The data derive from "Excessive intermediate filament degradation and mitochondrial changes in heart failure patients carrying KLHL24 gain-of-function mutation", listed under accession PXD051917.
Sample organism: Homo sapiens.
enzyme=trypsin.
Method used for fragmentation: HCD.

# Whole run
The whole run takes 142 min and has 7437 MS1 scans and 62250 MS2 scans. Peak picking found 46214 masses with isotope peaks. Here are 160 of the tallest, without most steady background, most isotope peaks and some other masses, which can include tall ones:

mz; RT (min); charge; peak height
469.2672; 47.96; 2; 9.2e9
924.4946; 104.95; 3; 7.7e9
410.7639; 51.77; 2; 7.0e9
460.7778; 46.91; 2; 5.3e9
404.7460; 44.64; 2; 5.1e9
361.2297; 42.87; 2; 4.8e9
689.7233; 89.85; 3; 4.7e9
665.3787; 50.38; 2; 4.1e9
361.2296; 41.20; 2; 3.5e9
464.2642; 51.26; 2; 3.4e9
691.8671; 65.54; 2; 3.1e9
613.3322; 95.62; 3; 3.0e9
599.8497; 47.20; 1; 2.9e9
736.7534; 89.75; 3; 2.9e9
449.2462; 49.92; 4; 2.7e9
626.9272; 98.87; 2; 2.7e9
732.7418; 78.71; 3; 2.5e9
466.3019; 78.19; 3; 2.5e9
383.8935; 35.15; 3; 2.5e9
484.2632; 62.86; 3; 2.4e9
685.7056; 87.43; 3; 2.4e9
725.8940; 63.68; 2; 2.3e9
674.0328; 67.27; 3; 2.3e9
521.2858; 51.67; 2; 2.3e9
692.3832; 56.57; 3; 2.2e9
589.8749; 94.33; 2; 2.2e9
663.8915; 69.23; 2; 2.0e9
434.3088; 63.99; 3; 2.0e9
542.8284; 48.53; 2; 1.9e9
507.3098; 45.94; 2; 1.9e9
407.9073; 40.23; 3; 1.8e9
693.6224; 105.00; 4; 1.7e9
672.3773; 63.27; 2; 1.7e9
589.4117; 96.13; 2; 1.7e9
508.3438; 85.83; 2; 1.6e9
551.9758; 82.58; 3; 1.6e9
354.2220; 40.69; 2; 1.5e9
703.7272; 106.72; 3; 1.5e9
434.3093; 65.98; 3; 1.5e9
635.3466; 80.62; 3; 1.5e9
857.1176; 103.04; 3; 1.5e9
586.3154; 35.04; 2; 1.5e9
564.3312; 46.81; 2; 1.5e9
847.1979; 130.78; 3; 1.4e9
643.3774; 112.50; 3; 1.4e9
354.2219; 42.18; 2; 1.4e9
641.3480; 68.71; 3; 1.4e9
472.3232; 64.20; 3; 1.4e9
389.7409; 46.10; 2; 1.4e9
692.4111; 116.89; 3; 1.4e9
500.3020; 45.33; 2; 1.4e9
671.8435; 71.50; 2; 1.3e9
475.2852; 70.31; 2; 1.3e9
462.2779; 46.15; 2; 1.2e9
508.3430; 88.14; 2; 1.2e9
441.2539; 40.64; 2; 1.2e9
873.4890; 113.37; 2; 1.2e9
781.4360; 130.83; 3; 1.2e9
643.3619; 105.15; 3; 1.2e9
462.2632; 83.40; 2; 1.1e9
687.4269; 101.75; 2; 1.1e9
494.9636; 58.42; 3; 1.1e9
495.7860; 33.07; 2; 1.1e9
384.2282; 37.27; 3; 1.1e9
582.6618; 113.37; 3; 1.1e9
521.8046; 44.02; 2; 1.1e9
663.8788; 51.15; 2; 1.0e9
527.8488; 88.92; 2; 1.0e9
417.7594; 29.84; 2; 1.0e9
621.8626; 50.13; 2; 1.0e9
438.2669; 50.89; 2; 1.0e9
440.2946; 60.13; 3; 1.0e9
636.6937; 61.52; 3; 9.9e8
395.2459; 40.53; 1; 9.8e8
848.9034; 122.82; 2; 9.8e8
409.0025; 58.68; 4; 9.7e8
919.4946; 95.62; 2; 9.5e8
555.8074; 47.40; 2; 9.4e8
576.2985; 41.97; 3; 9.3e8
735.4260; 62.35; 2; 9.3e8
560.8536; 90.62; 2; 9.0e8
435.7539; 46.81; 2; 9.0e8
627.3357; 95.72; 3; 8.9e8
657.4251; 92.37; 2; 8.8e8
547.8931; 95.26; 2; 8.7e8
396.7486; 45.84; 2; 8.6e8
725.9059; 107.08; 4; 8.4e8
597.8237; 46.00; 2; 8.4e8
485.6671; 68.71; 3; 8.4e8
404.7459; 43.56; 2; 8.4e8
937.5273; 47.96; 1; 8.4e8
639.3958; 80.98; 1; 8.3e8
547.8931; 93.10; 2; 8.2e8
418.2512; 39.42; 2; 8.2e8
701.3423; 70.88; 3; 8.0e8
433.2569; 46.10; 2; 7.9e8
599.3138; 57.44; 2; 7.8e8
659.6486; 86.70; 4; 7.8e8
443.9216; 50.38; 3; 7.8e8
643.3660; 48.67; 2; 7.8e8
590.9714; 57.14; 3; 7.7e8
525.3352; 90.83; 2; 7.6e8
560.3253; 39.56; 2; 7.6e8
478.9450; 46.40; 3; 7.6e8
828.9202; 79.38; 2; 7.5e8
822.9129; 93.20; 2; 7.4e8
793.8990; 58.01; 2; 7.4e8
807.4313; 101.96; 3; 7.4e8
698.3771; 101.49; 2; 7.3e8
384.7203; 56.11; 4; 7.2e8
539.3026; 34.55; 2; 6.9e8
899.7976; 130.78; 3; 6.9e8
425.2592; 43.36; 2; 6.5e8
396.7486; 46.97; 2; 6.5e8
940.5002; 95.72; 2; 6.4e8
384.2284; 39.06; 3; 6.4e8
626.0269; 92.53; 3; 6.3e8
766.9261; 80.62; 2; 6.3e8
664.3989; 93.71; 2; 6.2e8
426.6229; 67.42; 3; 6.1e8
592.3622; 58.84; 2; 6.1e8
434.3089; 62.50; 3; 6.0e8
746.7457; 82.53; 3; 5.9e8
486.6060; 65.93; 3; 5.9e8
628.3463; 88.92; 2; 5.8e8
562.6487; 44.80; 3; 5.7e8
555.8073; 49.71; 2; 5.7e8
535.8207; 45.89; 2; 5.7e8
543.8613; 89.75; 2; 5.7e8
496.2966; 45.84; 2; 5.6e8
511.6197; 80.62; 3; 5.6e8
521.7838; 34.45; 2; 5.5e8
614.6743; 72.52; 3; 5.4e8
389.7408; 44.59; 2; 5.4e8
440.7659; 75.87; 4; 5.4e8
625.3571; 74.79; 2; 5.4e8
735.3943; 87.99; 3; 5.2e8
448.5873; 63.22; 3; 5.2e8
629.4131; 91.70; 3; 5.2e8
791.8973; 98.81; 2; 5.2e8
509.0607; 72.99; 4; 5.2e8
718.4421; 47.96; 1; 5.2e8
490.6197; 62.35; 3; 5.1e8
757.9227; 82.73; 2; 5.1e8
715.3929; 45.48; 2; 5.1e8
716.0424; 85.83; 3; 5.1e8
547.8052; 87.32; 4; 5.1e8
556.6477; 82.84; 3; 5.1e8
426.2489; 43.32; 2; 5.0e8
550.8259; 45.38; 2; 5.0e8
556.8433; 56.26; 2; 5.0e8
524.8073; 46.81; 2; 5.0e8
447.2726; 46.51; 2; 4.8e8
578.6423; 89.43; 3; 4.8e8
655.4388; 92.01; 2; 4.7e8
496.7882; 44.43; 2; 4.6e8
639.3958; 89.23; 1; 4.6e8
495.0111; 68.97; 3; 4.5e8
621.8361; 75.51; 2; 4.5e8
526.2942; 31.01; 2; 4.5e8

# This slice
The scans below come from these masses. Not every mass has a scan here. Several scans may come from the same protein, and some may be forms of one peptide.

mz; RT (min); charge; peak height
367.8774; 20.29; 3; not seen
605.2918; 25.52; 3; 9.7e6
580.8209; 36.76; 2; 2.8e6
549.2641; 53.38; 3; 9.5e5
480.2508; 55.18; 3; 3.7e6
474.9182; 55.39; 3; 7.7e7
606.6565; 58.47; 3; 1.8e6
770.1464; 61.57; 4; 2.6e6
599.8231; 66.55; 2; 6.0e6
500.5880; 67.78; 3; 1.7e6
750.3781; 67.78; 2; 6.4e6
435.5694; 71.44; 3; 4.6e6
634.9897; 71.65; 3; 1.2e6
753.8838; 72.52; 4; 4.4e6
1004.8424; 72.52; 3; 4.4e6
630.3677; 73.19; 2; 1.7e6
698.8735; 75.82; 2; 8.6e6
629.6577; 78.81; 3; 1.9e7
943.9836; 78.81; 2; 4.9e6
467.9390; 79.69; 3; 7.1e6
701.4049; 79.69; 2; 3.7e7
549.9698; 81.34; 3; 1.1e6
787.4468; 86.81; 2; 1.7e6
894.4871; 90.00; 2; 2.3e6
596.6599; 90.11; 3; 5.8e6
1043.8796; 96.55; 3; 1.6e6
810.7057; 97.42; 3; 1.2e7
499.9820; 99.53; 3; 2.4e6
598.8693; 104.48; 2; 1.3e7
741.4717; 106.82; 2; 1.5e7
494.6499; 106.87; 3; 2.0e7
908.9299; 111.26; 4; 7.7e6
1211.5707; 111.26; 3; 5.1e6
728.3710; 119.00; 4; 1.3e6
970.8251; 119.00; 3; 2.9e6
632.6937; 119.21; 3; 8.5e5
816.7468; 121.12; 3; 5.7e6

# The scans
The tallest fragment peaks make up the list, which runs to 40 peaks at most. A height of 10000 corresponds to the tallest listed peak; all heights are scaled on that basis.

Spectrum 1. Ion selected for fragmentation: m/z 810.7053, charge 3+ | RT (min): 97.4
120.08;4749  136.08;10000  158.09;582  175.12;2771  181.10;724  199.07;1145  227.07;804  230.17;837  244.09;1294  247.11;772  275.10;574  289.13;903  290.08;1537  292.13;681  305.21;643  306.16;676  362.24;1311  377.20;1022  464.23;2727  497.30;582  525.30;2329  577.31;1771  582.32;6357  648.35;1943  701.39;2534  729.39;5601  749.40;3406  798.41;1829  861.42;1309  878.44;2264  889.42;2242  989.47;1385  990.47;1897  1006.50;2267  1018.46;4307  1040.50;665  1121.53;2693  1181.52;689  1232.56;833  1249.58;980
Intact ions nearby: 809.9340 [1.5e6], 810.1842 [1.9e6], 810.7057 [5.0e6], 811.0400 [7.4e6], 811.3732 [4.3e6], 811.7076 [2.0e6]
Putative IDs:
1) [TMTpro]-GYGFC[Carbamidomethyl]EYQDQETALSAMR: 99%
Protein: Cleavage stimulation factor subunit 2 tau variant (CSTF2T, Q9H0L4) (or a close relative)
Assignments:
mz,ion
120.08,Imm-F
136.08,Imm-Y
158.09,y(1)-NH3
175.12,y(1)
244.09,internal QD
289.13,y(2)-NH3
290.08,internal C[Carbamidomethyl]E
292.13,internal YQ
305.21,tag ion
306.16,y(2)
362.24,b(1)
377.20,y(3)
464.23,y(4)
497.30,a(2)
525.30,b(2)
577.31,y(5)
582.32,b(3)
648.35,y(6)
701.39,a(4)
729.39,b(4)
749.40,y(7)
861.42,a(5)
878.44,y(8)
889.42,b(5)
989.47,y(9)-NH3
990.47,a(6)
1006.50,y(9)
1018.46,b(6)
1121.53,y(10)
1181.52,b(7)
1232.56,y(11)-NH3
1249.58,y(11)

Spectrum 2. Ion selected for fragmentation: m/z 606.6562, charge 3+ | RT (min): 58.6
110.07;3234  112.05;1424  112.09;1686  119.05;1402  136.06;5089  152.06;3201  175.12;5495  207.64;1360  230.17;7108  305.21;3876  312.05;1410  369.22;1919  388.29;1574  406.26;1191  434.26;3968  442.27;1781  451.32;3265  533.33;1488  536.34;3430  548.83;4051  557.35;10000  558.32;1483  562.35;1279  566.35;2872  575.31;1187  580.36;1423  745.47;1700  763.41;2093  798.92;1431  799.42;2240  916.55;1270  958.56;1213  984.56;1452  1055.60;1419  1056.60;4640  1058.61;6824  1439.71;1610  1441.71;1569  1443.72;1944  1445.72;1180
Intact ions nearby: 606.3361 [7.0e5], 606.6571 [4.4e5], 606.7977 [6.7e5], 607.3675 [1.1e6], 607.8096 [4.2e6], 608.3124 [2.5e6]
Putative IDs:
1) [TMTpro]-IDDSK[TMTpro]EAM[Oxidation]ER: 60%
2) anything else: 40%
Protein: Transformer-2 protein homolog alpha (TRA2A, Q13595), if the peptide is right
Assignments:
mz,ion
112.09,Imm-R-NH3
175.12,y(1)
305.21,tag ion
533.33,b(2)

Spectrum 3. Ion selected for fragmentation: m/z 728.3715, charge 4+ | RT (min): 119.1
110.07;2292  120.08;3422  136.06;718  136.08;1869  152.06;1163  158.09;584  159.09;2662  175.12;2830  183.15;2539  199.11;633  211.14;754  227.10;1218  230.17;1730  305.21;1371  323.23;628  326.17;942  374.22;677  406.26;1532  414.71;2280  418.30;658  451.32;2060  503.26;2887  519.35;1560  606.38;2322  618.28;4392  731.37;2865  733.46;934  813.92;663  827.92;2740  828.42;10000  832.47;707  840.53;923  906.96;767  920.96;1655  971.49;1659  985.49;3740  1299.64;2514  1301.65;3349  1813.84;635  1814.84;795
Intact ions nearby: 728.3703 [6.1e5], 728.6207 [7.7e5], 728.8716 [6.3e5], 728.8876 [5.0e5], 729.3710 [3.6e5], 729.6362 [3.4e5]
Putative IDs:
1) [TMTpro]-TLSPEFNERFEWELPLDEAQR: 99%
Protein: Extended synaptotagmin-1 (ESYT1, Q9BSJ8)
Assignments:
mz,ion
120.08,Imm-F
158.09,y(1)-NH3
159.09,Imm-W
175.12,y(1)
183.15,internal LP-CO
199.11,internal PE-CO
211.14,internal LP
227.10,internal PE
305.21,tag ion
326.17,internal PLD
374.22,y(3)
406.26,b(1)
414.71,y(7)++
503.26,y(4)
519.35,b(2)
606.38,b(3)
618.28,y(5)
731.37,y(6)
827.92,b(11)++
828.42,y(7)
832.47,b(5)
920.96,b(12)++
985.49,b(13)++

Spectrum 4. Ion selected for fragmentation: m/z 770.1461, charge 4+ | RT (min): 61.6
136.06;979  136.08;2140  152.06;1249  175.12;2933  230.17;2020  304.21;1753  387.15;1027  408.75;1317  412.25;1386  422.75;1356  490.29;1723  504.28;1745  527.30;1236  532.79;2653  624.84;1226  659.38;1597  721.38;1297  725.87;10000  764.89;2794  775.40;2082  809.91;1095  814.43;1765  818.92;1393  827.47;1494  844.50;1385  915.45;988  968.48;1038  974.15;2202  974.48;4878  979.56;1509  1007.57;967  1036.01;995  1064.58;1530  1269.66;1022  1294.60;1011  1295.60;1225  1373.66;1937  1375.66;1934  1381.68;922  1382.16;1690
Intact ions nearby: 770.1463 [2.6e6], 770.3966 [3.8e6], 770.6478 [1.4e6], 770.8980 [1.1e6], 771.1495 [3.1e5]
Putative IDs:
1) [TMTpro]-RTGGPAYGPSSDVSTASETESEK[TMTpro]R: 99%
Protein: RNA-binding protein FXR2 (FXR2, P51116)
Assignments:
mz,ion
136.08,Imm-Y
175.12,y(1)
304.21,y(2)++
387.15,internal PSSD
412.25,y(4)++
422.75,b(6)++
504.28,b(7)++
527.30,y(6)++
532.79,b(8)++
624.84,b(10)++
659.38,b(4)-NH3
721.38,y(10)++
725.87,b(12)++
764.89,y(11)++
775.40,b(13)++
809.91,b(14)-H2O++
814.43,y(12)++
818.92,b(14)++
827.47,b(6)-NH3
844.50,b(6)
915.45,y(14)++
968.48,b(23)+++
1036.01,y(17)++
1064.58,b(8)
1269.66,y(8)

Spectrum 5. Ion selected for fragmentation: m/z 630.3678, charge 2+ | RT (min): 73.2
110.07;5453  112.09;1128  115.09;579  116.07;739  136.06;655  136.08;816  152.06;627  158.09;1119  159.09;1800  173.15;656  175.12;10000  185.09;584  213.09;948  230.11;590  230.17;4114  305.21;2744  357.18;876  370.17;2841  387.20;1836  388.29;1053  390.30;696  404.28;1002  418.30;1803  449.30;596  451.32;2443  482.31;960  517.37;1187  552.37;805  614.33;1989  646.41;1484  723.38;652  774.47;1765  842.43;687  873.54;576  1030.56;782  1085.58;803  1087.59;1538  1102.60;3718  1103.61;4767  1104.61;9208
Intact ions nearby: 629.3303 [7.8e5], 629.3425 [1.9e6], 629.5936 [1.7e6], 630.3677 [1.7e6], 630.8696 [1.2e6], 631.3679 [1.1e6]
Putative IDs:
1) [TMTpro]-LVEQVPDR: 99%
Protein: Telomere length regulation protein TEL2 homolog (TELO2, Q9Y4R8)
Assignments:
mz,ion
112.09,Imm-R-NH3
158.09,y(1)-NH3
175.12,y(1)
305.21,tag ion
357.18,internal VEQ
370.17,y(3)-NH3
387.20,y(3)
390.30,a(1)
418.30,b(1)
517.37,b(2)
614.33,y(5)
646.41,b(3)
774.47,b(4)
842.43,y(7)
873.54,b(5)

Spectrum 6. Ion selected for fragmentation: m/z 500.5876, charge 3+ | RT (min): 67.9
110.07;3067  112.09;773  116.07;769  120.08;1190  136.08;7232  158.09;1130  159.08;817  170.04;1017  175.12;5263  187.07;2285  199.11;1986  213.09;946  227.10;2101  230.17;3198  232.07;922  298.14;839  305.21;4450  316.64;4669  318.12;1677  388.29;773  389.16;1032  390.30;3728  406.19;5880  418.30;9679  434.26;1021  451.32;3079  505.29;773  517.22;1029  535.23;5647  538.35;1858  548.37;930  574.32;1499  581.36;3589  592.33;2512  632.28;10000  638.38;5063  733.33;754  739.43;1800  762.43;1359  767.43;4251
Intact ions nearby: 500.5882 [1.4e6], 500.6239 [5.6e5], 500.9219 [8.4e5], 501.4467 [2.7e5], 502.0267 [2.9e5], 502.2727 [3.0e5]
Putative IDs:
1) [TMTpro]-IYGETPEAC[Carbamidomethyl]R: 99%
Protein: RNA-binding protein FXR2 (FXR2, P51116)
Assignments:
mz,ion
112.09,Imm-R-NH3
136.08,Imm-Y
158.09,y(1)-NH3
159.08,internal GE-CO
175.12,y(1)
187.07,internal GE
199.11,internal TP
227.10,internal PE
232.07,internal AC[Carbamidomethyl]
298.14,internal PEA
305.21,tag ion
316.64,y(5)++
318.12,y(2)-NH3
389.16,y(3)-NH3
390.30,a(1)
406.19,y(3)
418.30,b(1)
517.22,y(4)-H2O
535.23,y(4)
581.36,b(2)
632.28,y(5)
638.38,b(3)
733.33,y(6)
739.43,a(4)
767.43,b(4)

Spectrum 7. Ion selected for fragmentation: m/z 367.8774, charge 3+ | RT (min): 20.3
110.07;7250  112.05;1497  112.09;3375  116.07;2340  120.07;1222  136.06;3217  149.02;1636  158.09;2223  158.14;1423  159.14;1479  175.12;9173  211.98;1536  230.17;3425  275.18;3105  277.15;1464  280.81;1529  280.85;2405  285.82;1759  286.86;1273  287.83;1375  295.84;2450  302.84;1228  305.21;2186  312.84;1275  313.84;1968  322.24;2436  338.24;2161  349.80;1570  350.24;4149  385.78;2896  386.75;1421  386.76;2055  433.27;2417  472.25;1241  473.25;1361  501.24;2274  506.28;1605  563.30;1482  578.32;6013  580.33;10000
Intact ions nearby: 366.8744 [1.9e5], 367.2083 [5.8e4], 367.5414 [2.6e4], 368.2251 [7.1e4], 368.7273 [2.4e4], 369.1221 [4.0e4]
Putative IDs: not identified

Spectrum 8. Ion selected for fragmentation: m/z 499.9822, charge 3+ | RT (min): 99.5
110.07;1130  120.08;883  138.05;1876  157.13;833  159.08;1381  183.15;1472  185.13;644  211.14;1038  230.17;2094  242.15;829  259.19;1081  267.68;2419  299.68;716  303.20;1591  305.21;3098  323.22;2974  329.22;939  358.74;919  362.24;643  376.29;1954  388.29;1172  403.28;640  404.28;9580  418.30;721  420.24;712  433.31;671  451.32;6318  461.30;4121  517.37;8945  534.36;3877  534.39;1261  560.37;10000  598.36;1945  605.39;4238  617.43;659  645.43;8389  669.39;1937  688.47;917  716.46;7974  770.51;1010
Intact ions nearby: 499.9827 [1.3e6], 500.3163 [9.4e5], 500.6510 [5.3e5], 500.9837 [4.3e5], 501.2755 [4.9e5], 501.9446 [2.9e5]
Putative IDs:
1) [TMTpro]-VIQALAM[Oxidation]K[TMTpro]: 99%
Protein: Leucine-rich PPR motif-containing protein, mitochondrial (LRPPRC, P42704)
Assignments:
mz,ion
157.13,internal AL-CO
185.13,internal AL
242.15,internal IQ
267.68,y(2)-CH4SO++
299.68,y(2)++
305.21,tag ion
376.29,a(1)
404.28,b(1)
433.31,y(1)-H2O
451.32,y(1)
517.37,b(2)
534.36,y(2)-CH4SO
598.36,y(2)
605.39,y(3)-CH4SO
617.43,a(3)
645.43,b(3)
669.39,y(3)
688.47,a(4)
716.46,b(4)

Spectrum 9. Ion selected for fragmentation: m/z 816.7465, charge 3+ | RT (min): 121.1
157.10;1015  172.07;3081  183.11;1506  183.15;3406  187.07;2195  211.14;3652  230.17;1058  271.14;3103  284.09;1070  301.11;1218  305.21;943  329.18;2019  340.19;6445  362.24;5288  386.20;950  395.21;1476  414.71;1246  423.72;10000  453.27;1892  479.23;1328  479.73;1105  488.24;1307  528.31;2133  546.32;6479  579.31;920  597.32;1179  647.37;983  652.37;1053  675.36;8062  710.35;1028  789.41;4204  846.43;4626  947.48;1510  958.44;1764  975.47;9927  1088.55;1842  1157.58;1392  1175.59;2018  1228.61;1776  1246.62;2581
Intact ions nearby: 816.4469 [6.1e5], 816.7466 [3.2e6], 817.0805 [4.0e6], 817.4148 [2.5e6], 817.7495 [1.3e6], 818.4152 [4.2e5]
Putative IDs:
1) [TMTpro]-GPSENGELSAPLELGSMVNGVS: 90%
Protein: RNA-binding protein FXR2 (FXR2, P51116)
Assignments:
mz,ion
157.10,internal GV
172.07,internal NG
183.15,internal PL-CO
187.07,internal GE
211.14,internal PL
271.14,internal VNG
301.11,internal ENG
305.21,tag ion
340.19,internal PLE
362.24,b(1)
453.27,internal PLEL
528.31,b(3)-H2O
546.32,b(3)
597.32,internal PLELGS
647.37,a(4)
675.36,b(4)
789.41,b(5)
846.43,b(6)
947.48,a(7)
958.44,b(7)-NH3
975.47,b(7)
1088.55,b(8)
1157.58,b(9)-H2O
1175.59,b(9)
1228.61,b(10)-H2O
1246.62,b(10)

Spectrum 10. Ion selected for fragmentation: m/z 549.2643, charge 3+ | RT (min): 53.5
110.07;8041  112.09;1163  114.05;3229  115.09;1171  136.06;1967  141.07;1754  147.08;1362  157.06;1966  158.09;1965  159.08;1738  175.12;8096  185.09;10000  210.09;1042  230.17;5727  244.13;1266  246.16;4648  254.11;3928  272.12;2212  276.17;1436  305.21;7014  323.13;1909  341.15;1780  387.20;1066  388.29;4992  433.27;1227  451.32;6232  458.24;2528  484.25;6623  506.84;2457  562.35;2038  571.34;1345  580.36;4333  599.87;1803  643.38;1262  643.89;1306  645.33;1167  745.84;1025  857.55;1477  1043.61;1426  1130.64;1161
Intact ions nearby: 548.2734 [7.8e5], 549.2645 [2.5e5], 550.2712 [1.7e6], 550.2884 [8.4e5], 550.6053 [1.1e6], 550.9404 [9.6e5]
Putative IDs:
1) [TMTpro]-RGMETC[Carbamidomethyl]AMETR: 60%
2) anything else: 40%
Protein: Cleavage stimulation factor subunit 2 tau variant (CSTF2T, Q9H0L4), if the peptide is right
Assignments:
mz,ion
112.09,Imm-R-NH3
158.09,y(1)-NH3
175.12,y(1)
276.17,y(2)
305.21,tag ion
387.20,y(3)-H2O

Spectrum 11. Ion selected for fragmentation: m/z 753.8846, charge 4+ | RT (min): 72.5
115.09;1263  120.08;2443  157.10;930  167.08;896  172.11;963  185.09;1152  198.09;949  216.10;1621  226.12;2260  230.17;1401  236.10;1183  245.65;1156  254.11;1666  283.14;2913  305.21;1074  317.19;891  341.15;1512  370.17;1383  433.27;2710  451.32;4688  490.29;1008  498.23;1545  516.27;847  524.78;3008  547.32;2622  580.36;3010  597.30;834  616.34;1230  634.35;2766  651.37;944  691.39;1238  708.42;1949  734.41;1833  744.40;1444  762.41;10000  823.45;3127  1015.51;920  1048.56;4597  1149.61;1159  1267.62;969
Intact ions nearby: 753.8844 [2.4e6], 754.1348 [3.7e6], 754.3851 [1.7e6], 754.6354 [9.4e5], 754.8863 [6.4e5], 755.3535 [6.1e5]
Putative IDs:
1) [TMTpro]-QGGSQPSSFSPGQSQVTPQDQEK[TMTpro]: 99%
Protein: Cleavage stimulation factor subunit 2 tau variant (CSTF2T, Q9H0L4)
Assignments:
mz,ion
120.08,Imm-F
157.10,internal PS-CO
167.08,internal PS-H2O
185.09,internal PS
198.09,internal SQ-H2O
216.10,internal SQ
226.12,internal QP
283.14,internal PGQ
305.21,tag ion
341.15,internal PQD
370.17,internal GSQP
433.27,b(1)
451.32,y(1)
490.29,b(2)
498.23,internal PGQSQ
516.27,y(6)-NH3++
524.78,y(6)++
547.32,b(3)
580.36,y(2)
597.30,internal PGQSQV
616.34,b(4)-H2O
634.35,b(4)
691.39,y(3)-NH3
708.42,y(3)
734.41,a(5)
744.40,b(5)-H2O
762.41,b(5)
823.45,y(4)
1015.51,b(8)-H2O
1048.56,y(6)
1149.61,y(7)
1267.62,b(10)

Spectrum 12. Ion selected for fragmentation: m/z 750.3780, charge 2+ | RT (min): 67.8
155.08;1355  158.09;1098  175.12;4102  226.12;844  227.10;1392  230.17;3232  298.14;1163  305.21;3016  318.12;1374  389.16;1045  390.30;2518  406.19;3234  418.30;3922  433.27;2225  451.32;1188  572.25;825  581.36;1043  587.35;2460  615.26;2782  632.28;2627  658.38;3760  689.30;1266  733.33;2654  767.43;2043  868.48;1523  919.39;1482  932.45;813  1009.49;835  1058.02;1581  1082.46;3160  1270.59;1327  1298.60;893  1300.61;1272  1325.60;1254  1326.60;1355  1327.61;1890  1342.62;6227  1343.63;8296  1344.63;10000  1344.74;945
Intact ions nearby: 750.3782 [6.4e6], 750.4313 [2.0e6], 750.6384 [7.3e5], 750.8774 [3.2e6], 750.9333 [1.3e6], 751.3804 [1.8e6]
Same neutral mass as scan 6, in a different charge state and at about the same time. Recurring here: scan 6's b(1), b(2), b(4), y(1), y(3), y(5) and y(6).
Putative IDs:
1) [TMTpro]-IYGETPEAC[Carbamidomethyl]R: 99%
Protein: RNA-binding protein FXR2 (FXR2, P51116)
Assignments:
mz,ion
158.09,y(1)-NH3
175.12,y(1)
298.14,internal PEA
305.21,tag ion
318.12,y(2)-NH3
389.16,y(3)-NH3
390.30,a(1)
406.19,y(3)
418.30,b(1)
581.36,b(2)
615.26,y(5)-NH3
632.28,y(5)
733.33,y(6)
767.43,b(4)
868.48,b(5)
919.39,y(8)
1082.46,y(9)

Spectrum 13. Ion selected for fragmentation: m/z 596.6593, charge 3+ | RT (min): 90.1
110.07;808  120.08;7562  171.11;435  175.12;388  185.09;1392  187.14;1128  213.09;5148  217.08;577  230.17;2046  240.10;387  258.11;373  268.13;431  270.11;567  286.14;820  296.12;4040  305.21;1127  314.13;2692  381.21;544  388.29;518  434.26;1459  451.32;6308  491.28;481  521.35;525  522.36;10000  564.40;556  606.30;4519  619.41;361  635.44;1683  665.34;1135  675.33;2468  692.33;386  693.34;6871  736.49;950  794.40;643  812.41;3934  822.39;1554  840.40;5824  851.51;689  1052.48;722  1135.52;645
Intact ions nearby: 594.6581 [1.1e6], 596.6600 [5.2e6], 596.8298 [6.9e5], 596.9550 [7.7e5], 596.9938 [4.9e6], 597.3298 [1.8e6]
Putative IDs:
1) [TMTpro]-EGDSFPDTLAK[TMTpro]: 99%
Protein: Isoform 4 of Microtubule-associated protein 4 (MAP4, P27816-4)
Assignments:
mz,ion
120.08,Imm-F
185.09,internal PD-CO
213.09,internal PD
217.08,internal DT
296.12,internal PDT-H2O
305.21,tag ion
314.13,internal PDT
434.26,b(1)
451.32,y(1)
491.28,b(2)
522.36,y(2)
606.30,b(3)
635.44,y(3)
665.34,a(4)
675.33,b(4)-H2O
693.34,b(4)
736.49,y(4)
812.41,a(5)
822.39,b(5)-H2O
840.40,b(5)
851.51,y(5)
1052.48,b(7)
1135.52,b(8)-H2O

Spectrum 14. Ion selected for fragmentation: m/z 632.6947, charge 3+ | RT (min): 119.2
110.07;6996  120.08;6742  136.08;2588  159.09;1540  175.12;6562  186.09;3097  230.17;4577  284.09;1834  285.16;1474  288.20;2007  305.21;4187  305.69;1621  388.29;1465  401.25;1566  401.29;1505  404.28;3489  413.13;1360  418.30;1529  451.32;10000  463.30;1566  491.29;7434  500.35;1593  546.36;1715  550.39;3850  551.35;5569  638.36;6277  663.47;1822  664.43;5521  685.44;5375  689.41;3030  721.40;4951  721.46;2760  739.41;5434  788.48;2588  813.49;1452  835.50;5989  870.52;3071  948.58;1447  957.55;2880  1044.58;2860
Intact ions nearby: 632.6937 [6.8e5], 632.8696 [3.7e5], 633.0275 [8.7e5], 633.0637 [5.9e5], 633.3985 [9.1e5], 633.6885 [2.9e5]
Putative IDs:
1) [TMTpro]-WFTLSSGQGQVLLR: 99%
Protein: Extended synaptotagmin-1 (ESYT1, Q9BSJ8)
Assignments:
mz,ion
120.08,Imm-F
159.09,Imm-W
175.12,y(1)
186.09,internal GQ
285.16,internal GQV
288.20,y(2)
305.21,tag ion
401.29,y(3)
463.30,a(1)
491.29,b(1)
500.35,y(4)
638.36,b(2)
685.44,y(6)
721.40,b(3)-H2O
739.41,b(3)
813.49,y(7)
870.52,y(8)
957.55,y(9)
1044.58,y(10)
Another precursor seems to contribute: [TMTpro]-VFIGNLNTAIVK[TMTpro] [z=3] - y(1) 451.32, y(2) 550.39, b(2) 551.35, y(3) 663.47, b(3) 664.43, b(4) 721.46, b(5) 835.50, b(6) 948.58

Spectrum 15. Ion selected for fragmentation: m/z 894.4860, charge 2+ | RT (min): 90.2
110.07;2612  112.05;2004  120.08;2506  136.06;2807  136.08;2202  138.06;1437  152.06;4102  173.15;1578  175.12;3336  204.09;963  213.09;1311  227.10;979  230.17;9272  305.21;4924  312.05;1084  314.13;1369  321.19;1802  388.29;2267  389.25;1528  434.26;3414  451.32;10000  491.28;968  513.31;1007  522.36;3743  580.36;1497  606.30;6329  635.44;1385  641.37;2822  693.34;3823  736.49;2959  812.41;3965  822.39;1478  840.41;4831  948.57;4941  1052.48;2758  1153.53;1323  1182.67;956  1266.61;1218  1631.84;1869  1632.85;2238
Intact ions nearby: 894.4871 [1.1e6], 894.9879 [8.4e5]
Same neutral mass as scan 13, in a different charge state and at about the same time. Recurring here: that scan's b(3), b(4), b(5), b(7), y(1), y(2), y(3) and y(4).
Putative IDs:
1) [TMTpro]-EGDSFPDTLAK[TMTpro]: 99%
Protein: Isoform 4 of Microtubule-associated protein 4 (MAP4, P27816-4)
Assignments:
mz,ion
120.08,Imm-F
213.09,internal PD
305.21,tag ion
314.13,internal PDT
434.26,b(1)
451.32,y(1)
491.28,b(2)
522.36,y(2)
606.30,b(3)
635.44,y(3)
693.34,b(4)
736.49,y(4)
812.41,a(5)
822.39,b(5)-H2O
840.41,b(5)
948.57,y(6)
1052.48,b(7)
1153.53,b(8)
1182.67,y(8)
1266.61,b(9)

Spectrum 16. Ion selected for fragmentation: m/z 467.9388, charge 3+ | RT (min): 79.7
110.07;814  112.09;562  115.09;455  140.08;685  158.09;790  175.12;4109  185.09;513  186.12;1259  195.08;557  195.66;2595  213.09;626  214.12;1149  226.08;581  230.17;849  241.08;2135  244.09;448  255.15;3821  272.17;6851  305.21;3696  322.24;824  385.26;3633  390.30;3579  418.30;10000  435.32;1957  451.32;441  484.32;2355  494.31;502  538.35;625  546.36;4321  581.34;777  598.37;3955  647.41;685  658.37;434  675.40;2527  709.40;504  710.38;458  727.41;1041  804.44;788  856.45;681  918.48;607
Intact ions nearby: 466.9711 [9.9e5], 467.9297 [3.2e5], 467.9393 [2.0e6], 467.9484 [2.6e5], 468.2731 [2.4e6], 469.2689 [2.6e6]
Putative IDs:
1) [TMTpro]-IQEENVIPR: 99%
Protein: Leucine-rich PPR motif-containing protein, mitochondrial (LRPPRC, P42704)
Assignments:
mz,ion
112.09,Imm-R-NH3
158.09,y(1)-NH3
175.12,y(1)
186.12,internal NV-CO
214.12,internal NV
226.08,internal EN-H2O
244.09,internal EN
255.15,y(2)-NH3
272.17,y(2)
305.21,tag ion
385.26,y(3)
390.30,a(1)
418.30,b(1)
484.32,y(4)
546.36,b(2)
581.34,y(5)-NH3
598.37,y(5)
647.41,a(3)
658.37,b(3)-NH3
675.40,b(3)
709.40,y(6)-H2O
710.38,y(6)-NH3
727.41,y(6)
804.44,b(4)
856.45,y(7)
918.48,b(5)

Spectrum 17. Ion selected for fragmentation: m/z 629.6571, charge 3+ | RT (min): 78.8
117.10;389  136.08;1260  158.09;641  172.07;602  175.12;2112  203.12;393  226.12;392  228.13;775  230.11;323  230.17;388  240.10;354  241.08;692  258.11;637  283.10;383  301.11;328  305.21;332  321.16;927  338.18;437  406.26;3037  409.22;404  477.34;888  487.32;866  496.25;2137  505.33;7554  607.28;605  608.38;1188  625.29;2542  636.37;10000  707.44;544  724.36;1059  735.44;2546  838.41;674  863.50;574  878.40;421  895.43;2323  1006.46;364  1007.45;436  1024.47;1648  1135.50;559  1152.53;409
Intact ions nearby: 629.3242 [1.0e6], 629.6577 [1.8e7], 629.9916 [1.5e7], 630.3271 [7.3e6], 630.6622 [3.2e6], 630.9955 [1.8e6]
Putative IDs:
1) [TMTpro]-TVMVQEGNVESAYR: 99%
Protein: Small ribosomal subunit protein bS21m (MRPS21, P82921)
Assignments:
mz,ion
136.08,Imm-Y
158.09,y(1)-NH3
172.07,internal GN
175.12,y(1)
228.13,internal VQ
230.11,internal QE-CO
240.10,internal QE-H2O
258.11,internal QE
283.10,internal EGN-H2O
301.11,internal EGN
305.21,tag ion
321.16,y(2)-NH3
338.18,y(2)
406.26,b(1)
409.22,y(3)
477.34,a(2)
487.32,b(2)-H2O
496.25,y(4)
505.33,b(2)
607.28,y(5)-H2O
608.38,a(3)
625.29,y(5)
636.37,b(3)
707.44,a(4)
724.36,y(6)
735.44,b(4)
838.41,y(7)
863.50,b(5)
878.40,y(8)-NH3
895.43,y(8)
1006.46,y(9)-H2O
1007.45,y(9)-NH3
1024.47,y(9)
1135.50,y(10)-NH3
1152.53,y(10)

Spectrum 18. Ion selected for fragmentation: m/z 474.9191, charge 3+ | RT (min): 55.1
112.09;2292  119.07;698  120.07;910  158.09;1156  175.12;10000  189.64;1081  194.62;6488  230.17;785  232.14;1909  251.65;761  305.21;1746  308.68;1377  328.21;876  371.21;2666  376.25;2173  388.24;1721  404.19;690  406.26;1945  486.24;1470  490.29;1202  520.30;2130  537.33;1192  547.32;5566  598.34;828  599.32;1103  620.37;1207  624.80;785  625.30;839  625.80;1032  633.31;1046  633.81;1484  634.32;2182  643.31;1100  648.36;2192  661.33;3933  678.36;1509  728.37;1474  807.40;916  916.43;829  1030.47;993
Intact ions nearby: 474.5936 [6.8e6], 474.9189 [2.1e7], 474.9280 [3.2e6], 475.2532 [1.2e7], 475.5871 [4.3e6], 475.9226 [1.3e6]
Putative IDs:
1) [TMTpro]-ANGMELDGRR: 99%
Protein: Transformer-2 protein homolog alpha (TRA2A, Q13595) (or a close relative)
Assignments:
mz,ion
112.09,Imm-R-NH3
158.09,y(1)-NH3
175.12,y(1)
194.62,y(3)++
305.21,tag ion
308.68,y(5)++
371.21,y(3)-NH3
376.25,b(1)
388.24,y(3)
486.24,y(4)-NH3
490.29,b(2)
547.32,b(3)
598.34,y(5)-H2O
599.32,y(5)-NH3
661.33,b(4)-NH3
678.36,b(4)
728.37,y(6)-NH3
807.40,b(5)
916.43,y(8)-NH3
1030.47,y(9)-NH3

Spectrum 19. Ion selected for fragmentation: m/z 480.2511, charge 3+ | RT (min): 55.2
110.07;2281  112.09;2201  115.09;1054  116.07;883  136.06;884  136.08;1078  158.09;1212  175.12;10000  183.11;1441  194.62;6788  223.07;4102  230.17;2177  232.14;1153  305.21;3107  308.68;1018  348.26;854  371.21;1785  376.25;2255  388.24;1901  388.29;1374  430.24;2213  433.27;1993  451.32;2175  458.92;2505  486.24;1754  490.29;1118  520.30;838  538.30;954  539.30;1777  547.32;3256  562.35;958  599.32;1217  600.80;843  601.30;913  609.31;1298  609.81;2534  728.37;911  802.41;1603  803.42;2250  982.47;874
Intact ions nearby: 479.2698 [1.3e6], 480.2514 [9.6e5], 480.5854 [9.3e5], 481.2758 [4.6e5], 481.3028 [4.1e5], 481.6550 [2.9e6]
Against scan 18, this peptide measures about 16.00 Da heavier. Shared peaks include that scan's b(1), b(2), b(3), y(1), y(3), y(3)++ and y(5)++.
Putative IDs:
1) [TMTpro]-ANGM[Oxidation]ELDGRR: 99%
Protein: Transformer-2 protein homolog alpha (TRA2A, Q13595) (or a close relative)
Assignments:
mz,ion
112.09,Imm-R-NH3
158.09,y(1)-NH3
175.12,y(1)
194.62,y(3)++
305.21,tag ion
308.68,y(5)++
348.26,a(1)
371.21,y(3)-NH3
376.25,b(1)
388.24,y(3)
458.92,parent-CH4SO+++
486.24,y(4)-NH3
490.29,b(2)
547.32,b(3)
599.32,y(5)-NH3
728.37,y(6)-NH3

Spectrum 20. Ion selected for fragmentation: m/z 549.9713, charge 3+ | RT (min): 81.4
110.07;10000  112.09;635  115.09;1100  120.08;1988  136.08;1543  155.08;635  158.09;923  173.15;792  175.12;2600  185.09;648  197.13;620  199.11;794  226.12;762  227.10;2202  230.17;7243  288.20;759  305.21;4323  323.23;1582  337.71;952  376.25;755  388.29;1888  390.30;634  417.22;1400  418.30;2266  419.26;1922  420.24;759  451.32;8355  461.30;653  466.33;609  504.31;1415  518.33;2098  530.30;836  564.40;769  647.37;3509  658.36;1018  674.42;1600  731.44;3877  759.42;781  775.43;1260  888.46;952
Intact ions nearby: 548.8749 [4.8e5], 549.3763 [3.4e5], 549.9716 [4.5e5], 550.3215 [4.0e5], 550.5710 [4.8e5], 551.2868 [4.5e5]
Putative IDs:
1) [TMTpro]-NVEITEQLANGR: 99%
Protein: ATPase family AAA domain-containing protein 2 (ATAD2, Q6PL18)
Assignments:
mz,ion
112.09,Imm-R-NH3
158.09,y(1)-NH3
175.12,y(1)
305.21,tag ion
417.22,y(4)
419.26,b(1)
518.33,b(2)
530.30,y(5)
647.37,b(3)
658.36,y(6)
888.46,y(8)

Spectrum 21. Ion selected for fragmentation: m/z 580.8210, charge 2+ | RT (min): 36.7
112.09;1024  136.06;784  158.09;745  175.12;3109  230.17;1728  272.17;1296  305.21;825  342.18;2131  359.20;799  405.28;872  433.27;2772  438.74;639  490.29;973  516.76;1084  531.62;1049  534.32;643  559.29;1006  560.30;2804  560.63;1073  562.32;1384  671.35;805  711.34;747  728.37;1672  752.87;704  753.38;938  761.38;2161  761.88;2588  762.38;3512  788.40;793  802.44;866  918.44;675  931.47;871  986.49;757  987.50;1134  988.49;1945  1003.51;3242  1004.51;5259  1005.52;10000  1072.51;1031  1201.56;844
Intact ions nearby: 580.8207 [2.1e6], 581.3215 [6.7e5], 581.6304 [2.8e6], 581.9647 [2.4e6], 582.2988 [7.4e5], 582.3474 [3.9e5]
Putative IDs:
1) [TMTpro]-QGPAGSPSR: 99%
Protein: Telomere length regulation protein TEL2 homolog (TELO2, Q9Y4R8)
Assignments:
mz,ion
112.09,Imm-R-NH3
158.09,y(1)-NH3
175.12,y(1)
305.21,tag ion
342.18,y(3)-NH3
359.20,y(3)
405.28,a(1)
433.27,b(1)
490.29,b(2)
671.35,y(7)
711.34,y(8)-NH3
728.37,y(8)
802.44,b(6)

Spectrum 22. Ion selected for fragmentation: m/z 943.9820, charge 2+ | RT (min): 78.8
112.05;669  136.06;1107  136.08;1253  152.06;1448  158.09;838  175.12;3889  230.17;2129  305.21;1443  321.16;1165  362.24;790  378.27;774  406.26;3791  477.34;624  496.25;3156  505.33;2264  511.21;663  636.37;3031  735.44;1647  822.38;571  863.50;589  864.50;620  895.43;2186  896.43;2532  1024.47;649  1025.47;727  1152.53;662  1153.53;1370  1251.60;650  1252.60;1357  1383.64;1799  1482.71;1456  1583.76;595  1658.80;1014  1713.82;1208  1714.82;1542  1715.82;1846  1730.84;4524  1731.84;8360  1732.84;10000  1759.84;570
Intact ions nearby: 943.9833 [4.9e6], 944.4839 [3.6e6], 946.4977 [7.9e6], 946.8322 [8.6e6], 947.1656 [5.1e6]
The same neutral mass as scan 17, in a different charge state and at about the same time. Shared peaks include that scan's b(3), b(4), b(5), y(1), y(4), y(8), y(9) and y(10).
Putative IDs:
1) [TMTpro]-TVMVQEGNVESAYR: 99%
Protein: Small ribosomal subunit protein bS21m (MRPS21, P82921)
Assignments:
mz,ion
136.08,Imm-Y
158.09,y(1)-NH3
175.12,y(1)
305.21,tag ion
321.16,y(2)-NH3
378.27,a(1)
406.26,b(1)
477.34,a(2)
496.25,y(4)
505.33,b(2)
636.37,b(3)
735.44,b(4)
863.50,b(5)
864.50,b(5) isotope
895.43,y(8)
1024.47,y(9)
1025.47,y(9) isotope
1152.53,y(10)
1251.60,y(11)

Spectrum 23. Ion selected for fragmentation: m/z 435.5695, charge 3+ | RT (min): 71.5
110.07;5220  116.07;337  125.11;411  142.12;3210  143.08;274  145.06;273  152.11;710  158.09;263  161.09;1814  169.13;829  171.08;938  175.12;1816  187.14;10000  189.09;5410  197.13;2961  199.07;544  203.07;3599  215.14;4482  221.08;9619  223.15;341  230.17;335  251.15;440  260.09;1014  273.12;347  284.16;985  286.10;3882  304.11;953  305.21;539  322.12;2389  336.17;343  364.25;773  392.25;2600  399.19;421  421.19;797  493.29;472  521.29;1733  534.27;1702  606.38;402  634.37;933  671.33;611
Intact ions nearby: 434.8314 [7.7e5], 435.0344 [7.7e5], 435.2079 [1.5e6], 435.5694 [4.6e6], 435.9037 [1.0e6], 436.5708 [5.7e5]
Putative IDs:
1) [TMTpro]-SELHLMDR: 99%
Protein: Leucine-rich PPR motif-containing protein, mitochondrial (LRPPRC, P42704)
Assignments:
mz,ion
110.07,Imm-H
158.09,y(1)-NH3
175.12,y(1)
273.12,y(2)-NH3
305.21,tag ion
336.17,y(5)++
364.25,a(1)
392.25,b(1)
421.19,y(3)
493.29,a(2)
521.29,b(2)
534.27,y(4)
606.38,a(3)
634.37,b(3)
671.33,y(5)

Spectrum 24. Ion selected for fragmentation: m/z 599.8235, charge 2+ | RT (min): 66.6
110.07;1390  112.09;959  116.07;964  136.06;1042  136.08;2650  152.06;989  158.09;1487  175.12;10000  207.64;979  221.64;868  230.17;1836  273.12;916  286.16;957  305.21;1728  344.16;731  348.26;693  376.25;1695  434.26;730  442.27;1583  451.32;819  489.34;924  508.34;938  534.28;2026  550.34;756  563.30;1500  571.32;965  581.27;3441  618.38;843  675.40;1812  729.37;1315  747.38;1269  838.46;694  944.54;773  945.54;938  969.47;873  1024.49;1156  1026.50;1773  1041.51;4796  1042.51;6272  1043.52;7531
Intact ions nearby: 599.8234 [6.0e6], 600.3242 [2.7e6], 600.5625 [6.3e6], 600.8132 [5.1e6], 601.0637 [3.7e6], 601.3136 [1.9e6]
Putative IDs:
1) [TMTpro]-ALEGYADR: 99%
Protein: Isoform 4 of Microtubule-associated protein 4 (MAP4, P27816-4)
Assignments:
mz,ion
112.09,Imm-R-NH3
136.08,Imm-Y
158.09,y(1)-NH3
175.12,y(1)
273.12,y(2)-NH3
305.21,tag ion
344.16,y(3)-NH3
348.26,a(1)
376.25,b(1)
489.34,b(2)
581.27,y(5)
618.38,b(3)
675.40,b(4)
838.46,b(5)

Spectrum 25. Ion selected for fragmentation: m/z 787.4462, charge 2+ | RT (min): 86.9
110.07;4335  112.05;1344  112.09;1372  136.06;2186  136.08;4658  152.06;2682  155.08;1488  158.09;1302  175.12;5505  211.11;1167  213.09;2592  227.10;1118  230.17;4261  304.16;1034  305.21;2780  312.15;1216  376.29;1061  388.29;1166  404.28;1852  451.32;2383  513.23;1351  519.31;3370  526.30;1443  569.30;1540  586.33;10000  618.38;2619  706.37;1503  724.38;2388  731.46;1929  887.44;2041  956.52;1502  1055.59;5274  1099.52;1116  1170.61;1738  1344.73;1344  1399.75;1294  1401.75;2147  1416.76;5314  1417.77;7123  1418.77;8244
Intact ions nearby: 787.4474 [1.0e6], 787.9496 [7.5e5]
Putative IDs:
1) [TMTpro]-VDVIQEPGLSGR: 99%
Protein: Thioredoxin-related transmembrane protein 4 (TMX4, Q9H1E5)
Assignments:
mz,ion
112.09,Imm-R-NH3
158.09,y(1)-NH3
175.12,y(1)
305.21,tag ion
376.29,a(1)
404.28,b(1)
519.31,b(2)
569.30,y(6)-NH3
586.33,y(6)
618.38,b(3)
731.46,b(4)
956.52,y(9)
1055.59,y(10)
1170.61,y(11)

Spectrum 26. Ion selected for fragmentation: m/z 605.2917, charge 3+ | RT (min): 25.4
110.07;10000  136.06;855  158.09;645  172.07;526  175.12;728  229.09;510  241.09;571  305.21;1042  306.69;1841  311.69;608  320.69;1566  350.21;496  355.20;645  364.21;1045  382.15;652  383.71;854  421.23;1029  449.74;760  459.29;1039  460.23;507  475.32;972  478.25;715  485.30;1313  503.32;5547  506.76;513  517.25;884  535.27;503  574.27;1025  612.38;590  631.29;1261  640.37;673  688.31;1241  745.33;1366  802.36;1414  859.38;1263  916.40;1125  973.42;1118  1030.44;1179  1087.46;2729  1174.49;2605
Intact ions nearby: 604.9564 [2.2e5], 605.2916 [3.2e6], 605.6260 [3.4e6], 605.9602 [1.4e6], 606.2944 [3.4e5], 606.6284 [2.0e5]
Putative IDs:
1) [TMTpro]-PTHSGGGGGGGGGGGGGGGGR: 99%
Protein: Transformer-2 protein homolog alpha (TRA2A, Q13595)
Assignments:
mz,ion
110.07,Imm-H
158.09,y(1)-NH3
172.07,internal GGG
175.12,y(1)
229.09,internal GGGG
305.21,tag ion
311.69,b(3)-H2O++
320.69,b(3)++
355.20,b(4)-H2O++
364.21,b(4)++
383.71,b(5)-H2O++
421.23,b(6)++
449.74,b(7)++
460.23,y(6)
475.32,a(2)
478.25,b(8)++
485.30,b(2)-H2O
503.32,b(2)
506.76,b(9)++
517.25,y(7)
535.27,b(10)++
574.27,y(8)
612.38,a(3)
631.29,y(9)
640.37,b(3)
688.31,y(10)
745.33,y(11)
802.36,y(12)
859.38,y(13)
916.40,y(14)
973.42,y(15)
1030.44,y(16)
1087.46,y(17)
1174.49,y(18)

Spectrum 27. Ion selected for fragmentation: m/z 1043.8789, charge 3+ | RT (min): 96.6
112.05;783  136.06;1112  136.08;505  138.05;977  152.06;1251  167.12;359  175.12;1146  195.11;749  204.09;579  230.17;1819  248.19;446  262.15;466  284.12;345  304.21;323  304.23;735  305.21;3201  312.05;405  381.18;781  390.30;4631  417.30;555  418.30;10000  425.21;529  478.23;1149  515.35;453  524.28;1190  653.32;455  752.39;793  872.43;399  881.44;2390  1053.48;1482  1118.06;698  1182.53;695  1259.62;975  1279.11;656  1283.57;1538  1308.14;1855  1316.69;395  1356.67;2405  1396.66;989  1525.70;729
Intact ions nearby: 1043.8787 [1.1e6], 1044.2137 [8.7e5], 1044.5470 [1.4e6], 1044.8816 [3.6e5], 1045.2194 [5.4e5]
Putative IDs:
1) [TMTpro]-LPPPADYNK[TMTpro]EITEGDEVEVYSR: 99%
Protein: RNA-binding protein FXR2 (FXR2, P51116)
Assignments:
mz,ion
136.08,Imm-Y
167.12,internal PP-CO
175.12,y(1)
195.11,internal PP
262.15,y(2)
284.12,internal PAD
305.21,tag ion
381.18,internal PPAD
390.30,a(1)
418.30,b(1)
425.21,y(3)
478.23,internal PPPAD
515.35,b(2)
524.28,y(4)
653.32,y(5)
752.39,y(6)
872.43,y(20)+++
881.44,y(7)
1053.48,y(9)
1118.06,y(16)++
1182.53,y(10)
1259.62,y(19)++
1283.57,y(11)
1308.14,y(20)++
1356.67,y(21)++
1396.66,y(12)
1525.70,y(13)

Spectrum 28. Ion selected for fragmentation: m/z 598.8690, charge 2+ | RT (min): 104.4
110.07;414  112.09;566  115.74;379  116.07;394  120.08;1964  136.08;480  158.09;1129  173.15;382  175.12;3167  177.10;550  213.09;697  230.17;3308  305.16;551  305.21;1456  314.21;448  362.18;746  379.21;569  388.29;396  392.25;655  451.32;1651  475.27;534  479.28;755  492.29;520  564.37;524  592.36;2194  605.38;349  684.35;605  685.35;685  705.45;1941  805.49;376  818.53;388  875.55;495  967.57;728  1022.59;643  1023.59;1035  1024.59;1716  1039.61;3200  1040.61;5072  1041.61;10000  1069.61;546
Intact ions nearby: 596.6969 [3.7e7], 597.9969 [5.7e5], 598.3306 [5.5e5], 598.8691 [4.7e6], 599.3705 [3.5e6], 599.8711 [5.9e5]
Putative IDs:
1) [TMTpro]-SSLLLGFR: 99%
Protein: Leucine-rich PPR motif-containing protein, mitochondrial (LRPPRC, P42704)
Assignments:
mz,ion
112.09,Imm-R-NH3
120.08,Imm-F
158.09,y(1)-NH3
175.12,y(1)
305.16,y(2)-NH3
305.21,tag ion
314.21,internal SLL
362.18,y(3)-NH3
379.21,y(3)
392.25,b(1)
475.27,y(4)-NH3
479.28,b(2)
492.29,y(4)
564.37,a(3)
592.36,b(3)
605.38,y(5)
705.45,b(4)
805.49,y(7)
818.53,b(5)
875.55,b(6)

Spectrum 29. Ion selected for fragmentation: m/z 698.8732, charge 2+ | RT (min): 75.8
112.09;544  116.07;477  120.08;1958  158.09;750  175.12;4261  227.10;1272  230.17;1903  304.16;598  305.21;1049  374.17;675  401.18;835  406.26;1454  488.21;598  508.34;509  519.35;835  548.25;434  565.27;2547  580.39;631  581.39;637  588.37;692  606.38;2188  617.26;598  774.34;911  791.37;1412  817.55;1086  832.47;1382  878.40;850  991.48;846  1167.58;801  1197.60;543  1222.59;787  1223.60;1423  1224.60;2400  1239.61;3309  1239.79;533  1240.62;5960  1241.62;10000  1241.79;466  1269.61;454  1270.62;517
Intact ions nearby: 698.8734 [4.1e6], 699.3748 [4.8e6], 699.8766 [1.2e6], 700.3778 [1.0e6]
Compared with scan 3, this peptide measures about 1513.73 Da lighter. The peaks in common include scan 3's b(1), b(2), b(3), b(5) and y(1).
Putative IDs:
1) [TMTpro]-TLSPEFNER: 99%
Protein: Extended synaptotagmin-1 (ESYT1, Q9BSJ8)
Assignments:
mz,ion
112.09,Imm-R-NH3
120.08,Imm-F
158.09,y(1)-NH3
175.12,y(1)
304.16,y(2)
305.21,tag ion
374.17,internal PEF
401.18,y(3)-NH3
406.26,b(1)
488.21,internal PEFN
519.35,b(2)
548.25,y(4)-NH3
565.27,y(4)
588.37,b(3)-H2O
606.38,b(3)
617.26,internal PEFNE
774.34,y(6)-NH3
791.37,y(6)
832.47,b(5)
878.40,y(7)
991.48,y(8)

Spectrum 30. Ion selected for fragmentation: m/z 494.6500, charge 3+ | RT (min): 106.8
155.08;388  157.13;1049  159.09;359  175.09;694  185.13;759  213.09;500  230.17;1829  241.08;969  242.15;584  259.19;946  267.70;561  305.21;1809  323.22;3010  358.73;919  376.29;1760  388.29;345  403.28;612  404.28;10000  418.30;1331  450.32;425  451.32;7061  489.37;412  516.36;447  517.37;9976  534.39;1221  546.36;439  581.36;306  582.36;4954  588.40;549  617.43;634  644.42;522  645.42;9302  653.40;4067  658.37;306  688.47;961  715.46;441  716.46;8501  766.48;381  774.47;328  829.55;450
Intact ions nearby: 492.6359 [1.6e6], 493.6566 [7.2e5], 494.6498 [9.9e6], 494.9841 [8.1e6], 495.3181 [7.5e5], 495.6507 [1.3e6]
Compared with scan 8, this peptide measures about 16.00 Da lighter. Shared peaks include scan 8's b(1), b(2), b(3), b(4) and y(1). Shifted by that mass: that scan's y(2) to 582.36, y(3) to 653.40.
Putative IDs:
1) [TMTpro]-VIQALAMK[TMTpro]: 99%
Protein: Leucine-rich PPR motif-containing protein, mitochondrial (LRPPRC, P42704)
Assignments:
mz,ion
157.13,internal AL-CO
185.13,internal AL
242.15,internal IQ
305.21,tag ion
376.29,a(1)
404.28,b(1)
451.32,y(1)
489.37,a(2)
517.37,b(2)
582.36,y(2)
617.43,a(3)
645.42,b(3)
653.40,y(3)
688.47,a(4)
716.46,b(4)
766.48,y(4)
829.55,b(5)

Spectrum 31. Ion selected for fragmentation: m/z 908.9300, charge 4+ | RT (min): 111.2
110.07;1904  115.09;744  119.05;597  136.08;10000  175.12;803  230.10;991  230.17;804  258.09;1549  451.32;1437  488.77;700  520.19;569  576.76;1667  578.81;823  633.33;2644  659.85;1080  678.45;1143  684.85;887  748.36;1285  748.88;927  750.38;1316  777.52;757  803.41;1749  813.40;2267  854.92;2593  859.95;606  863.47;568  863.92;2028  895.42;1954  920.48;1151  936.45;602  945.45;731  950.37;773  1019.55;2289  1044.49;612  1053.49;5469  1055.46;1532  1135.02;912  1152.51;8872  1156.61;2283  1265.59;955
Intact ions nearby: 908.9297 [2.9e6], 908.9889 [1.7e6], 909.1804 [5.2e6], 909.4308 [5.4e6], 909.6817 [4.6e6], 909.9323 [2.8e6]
Putative IDs:
1) [TMTpro]-GMQELGVHPDQETYTDYVIPC[Carbamidomethyl]FDSVNSAR: 99%
Protein: Leucine-rich PPR motif-containing protein, mitochondrial (LRPPRC, P42704)
Assignments:
mz,ion
110.07,Imm-H
136.08,Imm-Y
175.12,y(1)
230.10,internal PC[Carbamidomethyl]-CO
258.09,internal PC[Carbamidomethyl]
520.19,internal PC[Carbamidomethyl]FD
576.76,y(10)++
578.81,b(8)++
633.33,y(6)
684.85,b(10)++
748.36,y(7)
748.88,b(11)++
750.38,b(4)
813.40,b(12)++
854.92,b(13)-H2O++
863.47,b(5)
863.92,b(13)++
895.42,y(8)
920.48,b(6)
936.45,b(14)-H2O++
945.45,b(14)++
1019.55,b(7)
1044.49,b(16)-H2O++
1053.49,b(16)++
1055.46,y(9)
1135.02,b(17)++
1152.51,y(10)
1156.61,b(8)
1265.59,y(11)

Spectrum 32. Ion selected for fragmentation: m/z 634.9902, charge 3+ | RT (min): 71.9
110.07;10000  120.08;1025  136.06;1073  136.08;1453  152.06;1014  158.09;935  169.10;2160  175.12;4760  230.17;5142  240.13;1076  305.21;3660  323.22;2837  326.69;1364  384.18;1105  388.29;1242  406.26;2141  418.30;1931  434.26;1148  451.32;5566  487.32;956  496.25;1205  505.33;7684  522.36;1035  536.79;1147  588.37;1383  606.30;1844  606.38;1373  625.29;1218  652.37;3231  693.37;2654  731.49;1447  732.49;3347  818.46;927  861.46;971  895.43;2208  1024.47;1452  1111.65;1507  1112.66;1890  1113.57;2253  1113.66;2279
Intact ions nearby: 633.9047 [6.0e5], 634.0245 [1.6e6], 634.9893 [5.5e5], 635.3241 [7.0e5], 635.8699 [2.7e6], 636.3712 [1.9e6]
Compared with scan 17, this peptide measures about 16.00 Da heavier. Shared peaks include that scan's b(1), b(2), y(1), y(4), y(5), y(8) and y(9). Shifted by that mass: that scan's b(3) to 652.37.
Putative IDs:
1) [TMTpro]-TVM[Oxidation]VQEGNVESAYR: 99%
Protein: Small ribosomal subunit protein bS21m (MRPS21, P82921)
Assignments:
mz,ion
136.08,Imm-Y
158.09,y(1)-NH3
175.12,y(1)
305.21,tag ion
406.26,b(1)
487.32,b(2)-H2O
496.25,y(4)
505.33,b(2)
588.37,b(3)-CH4SO
625.29,y(5)
652.37,b(3)
895.43,y(8)
1024.47,y(9)

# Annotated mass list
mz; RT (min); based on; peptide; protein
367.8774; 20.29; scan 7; no label; -
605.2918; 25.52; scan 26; [TMTpro]-PTHSGGGGGGGGGGGGGGGGR; TRA2A
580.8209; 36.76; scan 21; [TMTpro]-QGPAGSPSR; TELO2
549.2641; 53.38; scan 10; [TMTpro]-RGMETC[Carbamidomethyl]AMETR (uncertain); CSTF2T, if the peptide is right
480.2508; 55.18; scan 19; [TMTpro]-ANGM[Oxidation]ELDGRR; TRA2A (or a close relative)
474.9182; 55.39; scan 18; [TMTpro]-ANGMELDGRR; TRA2A (or a close relative)
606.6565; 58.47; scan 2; [TMTpro]-IDDSK[TMTpro]EAM[Oxidation]ER (uncertain); TRA2A, if the peptide is right
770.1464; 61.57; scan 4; [TMTpro]-RTGGPAYGPSSDVSTASETESEK[TMTpro]R; FXR2
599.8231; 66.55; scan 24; [TMTpro]-ALEGYADR; MAP4
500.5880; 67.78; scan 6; [TMTpro]-IYGETPEAC[Carbamidomethyl]R; FXR2
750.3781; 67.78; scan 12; [TMTpro]-IYGETPEAC[Carbamidomethyl]R; FXR2
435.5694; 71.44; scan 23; [TMTpro]-SELHLMDR; LRPPRC
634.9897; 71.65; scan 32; [TMTpro]-TVM[Oxidation]VQEGNVESAYR; MRPS21
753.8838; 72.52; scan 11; [TMTpro]-QGGSQPSSFSPGQSQVTPQDQEK[TMTpro]; CSTF2T
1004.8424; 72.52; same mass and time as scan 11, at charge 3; [TMTpro]-QGGSQPSSFSPGQSQVTPQDQEK[TMTpro]; CSTF2T
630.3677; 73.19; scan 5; [TMTpro]-LVEQVPDR; TELO2
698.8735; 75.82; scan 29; [TMTpro]-TLSPEFNER; ESYT1
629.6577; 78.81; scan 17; [TMTpro]-TVMVQEGNVESAYR; MRPS21
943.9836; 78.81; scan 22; [TMTpro]-TVMVQEGNVESAYR; MRPS21
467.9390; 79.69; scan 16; [TMTpro]-IQEENVIPR; LRPPRC
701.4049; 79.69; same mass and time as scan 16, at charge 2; [TMTpro]-IQEENVIPR; LRPPRC
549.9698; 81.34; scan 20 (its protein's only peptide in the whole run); [TMTpro]-NVEITEQLANGR; ATAD2 (rests on one peptide)
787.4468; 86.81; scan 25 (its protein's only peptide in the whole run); [TMTpro]-VDVIQEPGLSGR; TMX4 (rests on one peptide)
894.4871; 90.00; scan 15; [TMTpro]-EGDSFPDTLAK[TMTpro]; MAP4
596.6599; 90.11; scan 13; [TMTpro]-EGDSFPDTLAK[TMTpro]; MAP4
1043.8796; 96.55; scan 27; [TMTpro]-LPPPADYNK[TMTpro]EITEGDEVEVYSR; FXR2
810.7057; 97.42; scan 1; [TMTpro]-GYGFC[Carbamidomethyl]EYQDQETALSAMR; CSTF2T (or a close relative)
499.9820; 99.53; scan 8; [TMTpro]-VIQALAM[Oxidation]K[TMTpro]; LRPPRC
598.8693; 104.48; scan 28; [TMTpro]-SSLLLGFR; LRPPRC
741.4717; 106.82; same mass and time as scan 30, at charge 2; [TMTpro]-VIQALAMK[TMTpro]; LRPPRC
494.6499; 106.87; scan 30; [TMTpro]-VIQALAMK[TMTpro]; LRPPRC
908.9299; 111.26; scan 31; [TMTpro]-GMQELGVHPDQETYTDYVIPC[Carbamidomethyl]FDSVNSAR; LRPPRC
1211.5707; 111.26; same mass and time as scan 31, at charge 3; [TMTpro]-GMQELGVHPDQETYTDYVIPC[Carbamidomethyl]FDSVNSAR; LRPPRC
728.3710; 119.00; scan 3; [TMTpro]-TLSPEFNERFEWELPLDEAQR; ESYT1
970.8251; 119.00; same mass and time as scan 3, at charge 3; [TMTpro]-TLSPEFNERFEWELPLDEAQR; ESYT1
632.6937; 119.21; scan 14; [TMTpro]-WFTLSSGQGQVLLR; ESYT1
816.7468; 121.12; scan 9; [TMTpro]-GPSENGELSAPLELGSMVNGVS; FXR2

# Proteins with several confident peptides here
- Scans 1 and 11: 2 peptides of Cleavage stimulation factor subunit 2 tau variant (CSTF2T, Q9H0L4). These scans cover residues 58-75 and 554-576 of its 616 residues. 1 of the peptides could also come from a close relative. Scan 10 may belong here too.
- Scans 3, 14 and 29: 3 peptides of Extended synaptotagmin-1 (ESYT1, Q9BSJ8). These scans cover residues 894-907 and 1032-1052 of its 1104 residues.
- Scans 4, 6, 9, 12 and 27: 4 peptides of RNA-binding protein FXR2 (FXR2, P51116). These scans cover residues 59-80, 274-283, 437-460 and 652-673 of its 673 residues.
- Scans 5 and 21: 2 peptides of Telomere length regulation protein TEL2 homolog (TELO2, Q9Y4R8). These scans cover residues 255-262 and 683-691 of its 837 residues.
- Scans 8, 16, 23, 28, 30 and 31: 5 peptides of Leucine-rich PPR motif-containing protein, mitochondrial (LRPPRC, P42704). These scans cover residues 296-303, 464-492, 542-549, 981-989 and 1145-1152 of its 1394 residues.
- Scans 13, 15 and 24: 2 peptides of Isoform 4 of Microtubule-associated protein 4 (MAP4, P27816-4). These scans cover residues 60-70 and 199-206 of its 872 residues.
- Scans 18, 19 and 26: 2 peptides of Transformer-2 protein homolog alpha (TRA2A, Q13595). These scans cover residues 180-189 and 212-232 of its 282 residues. 1 of the peptides could also come from a close relative. Scan 2 may belong here too.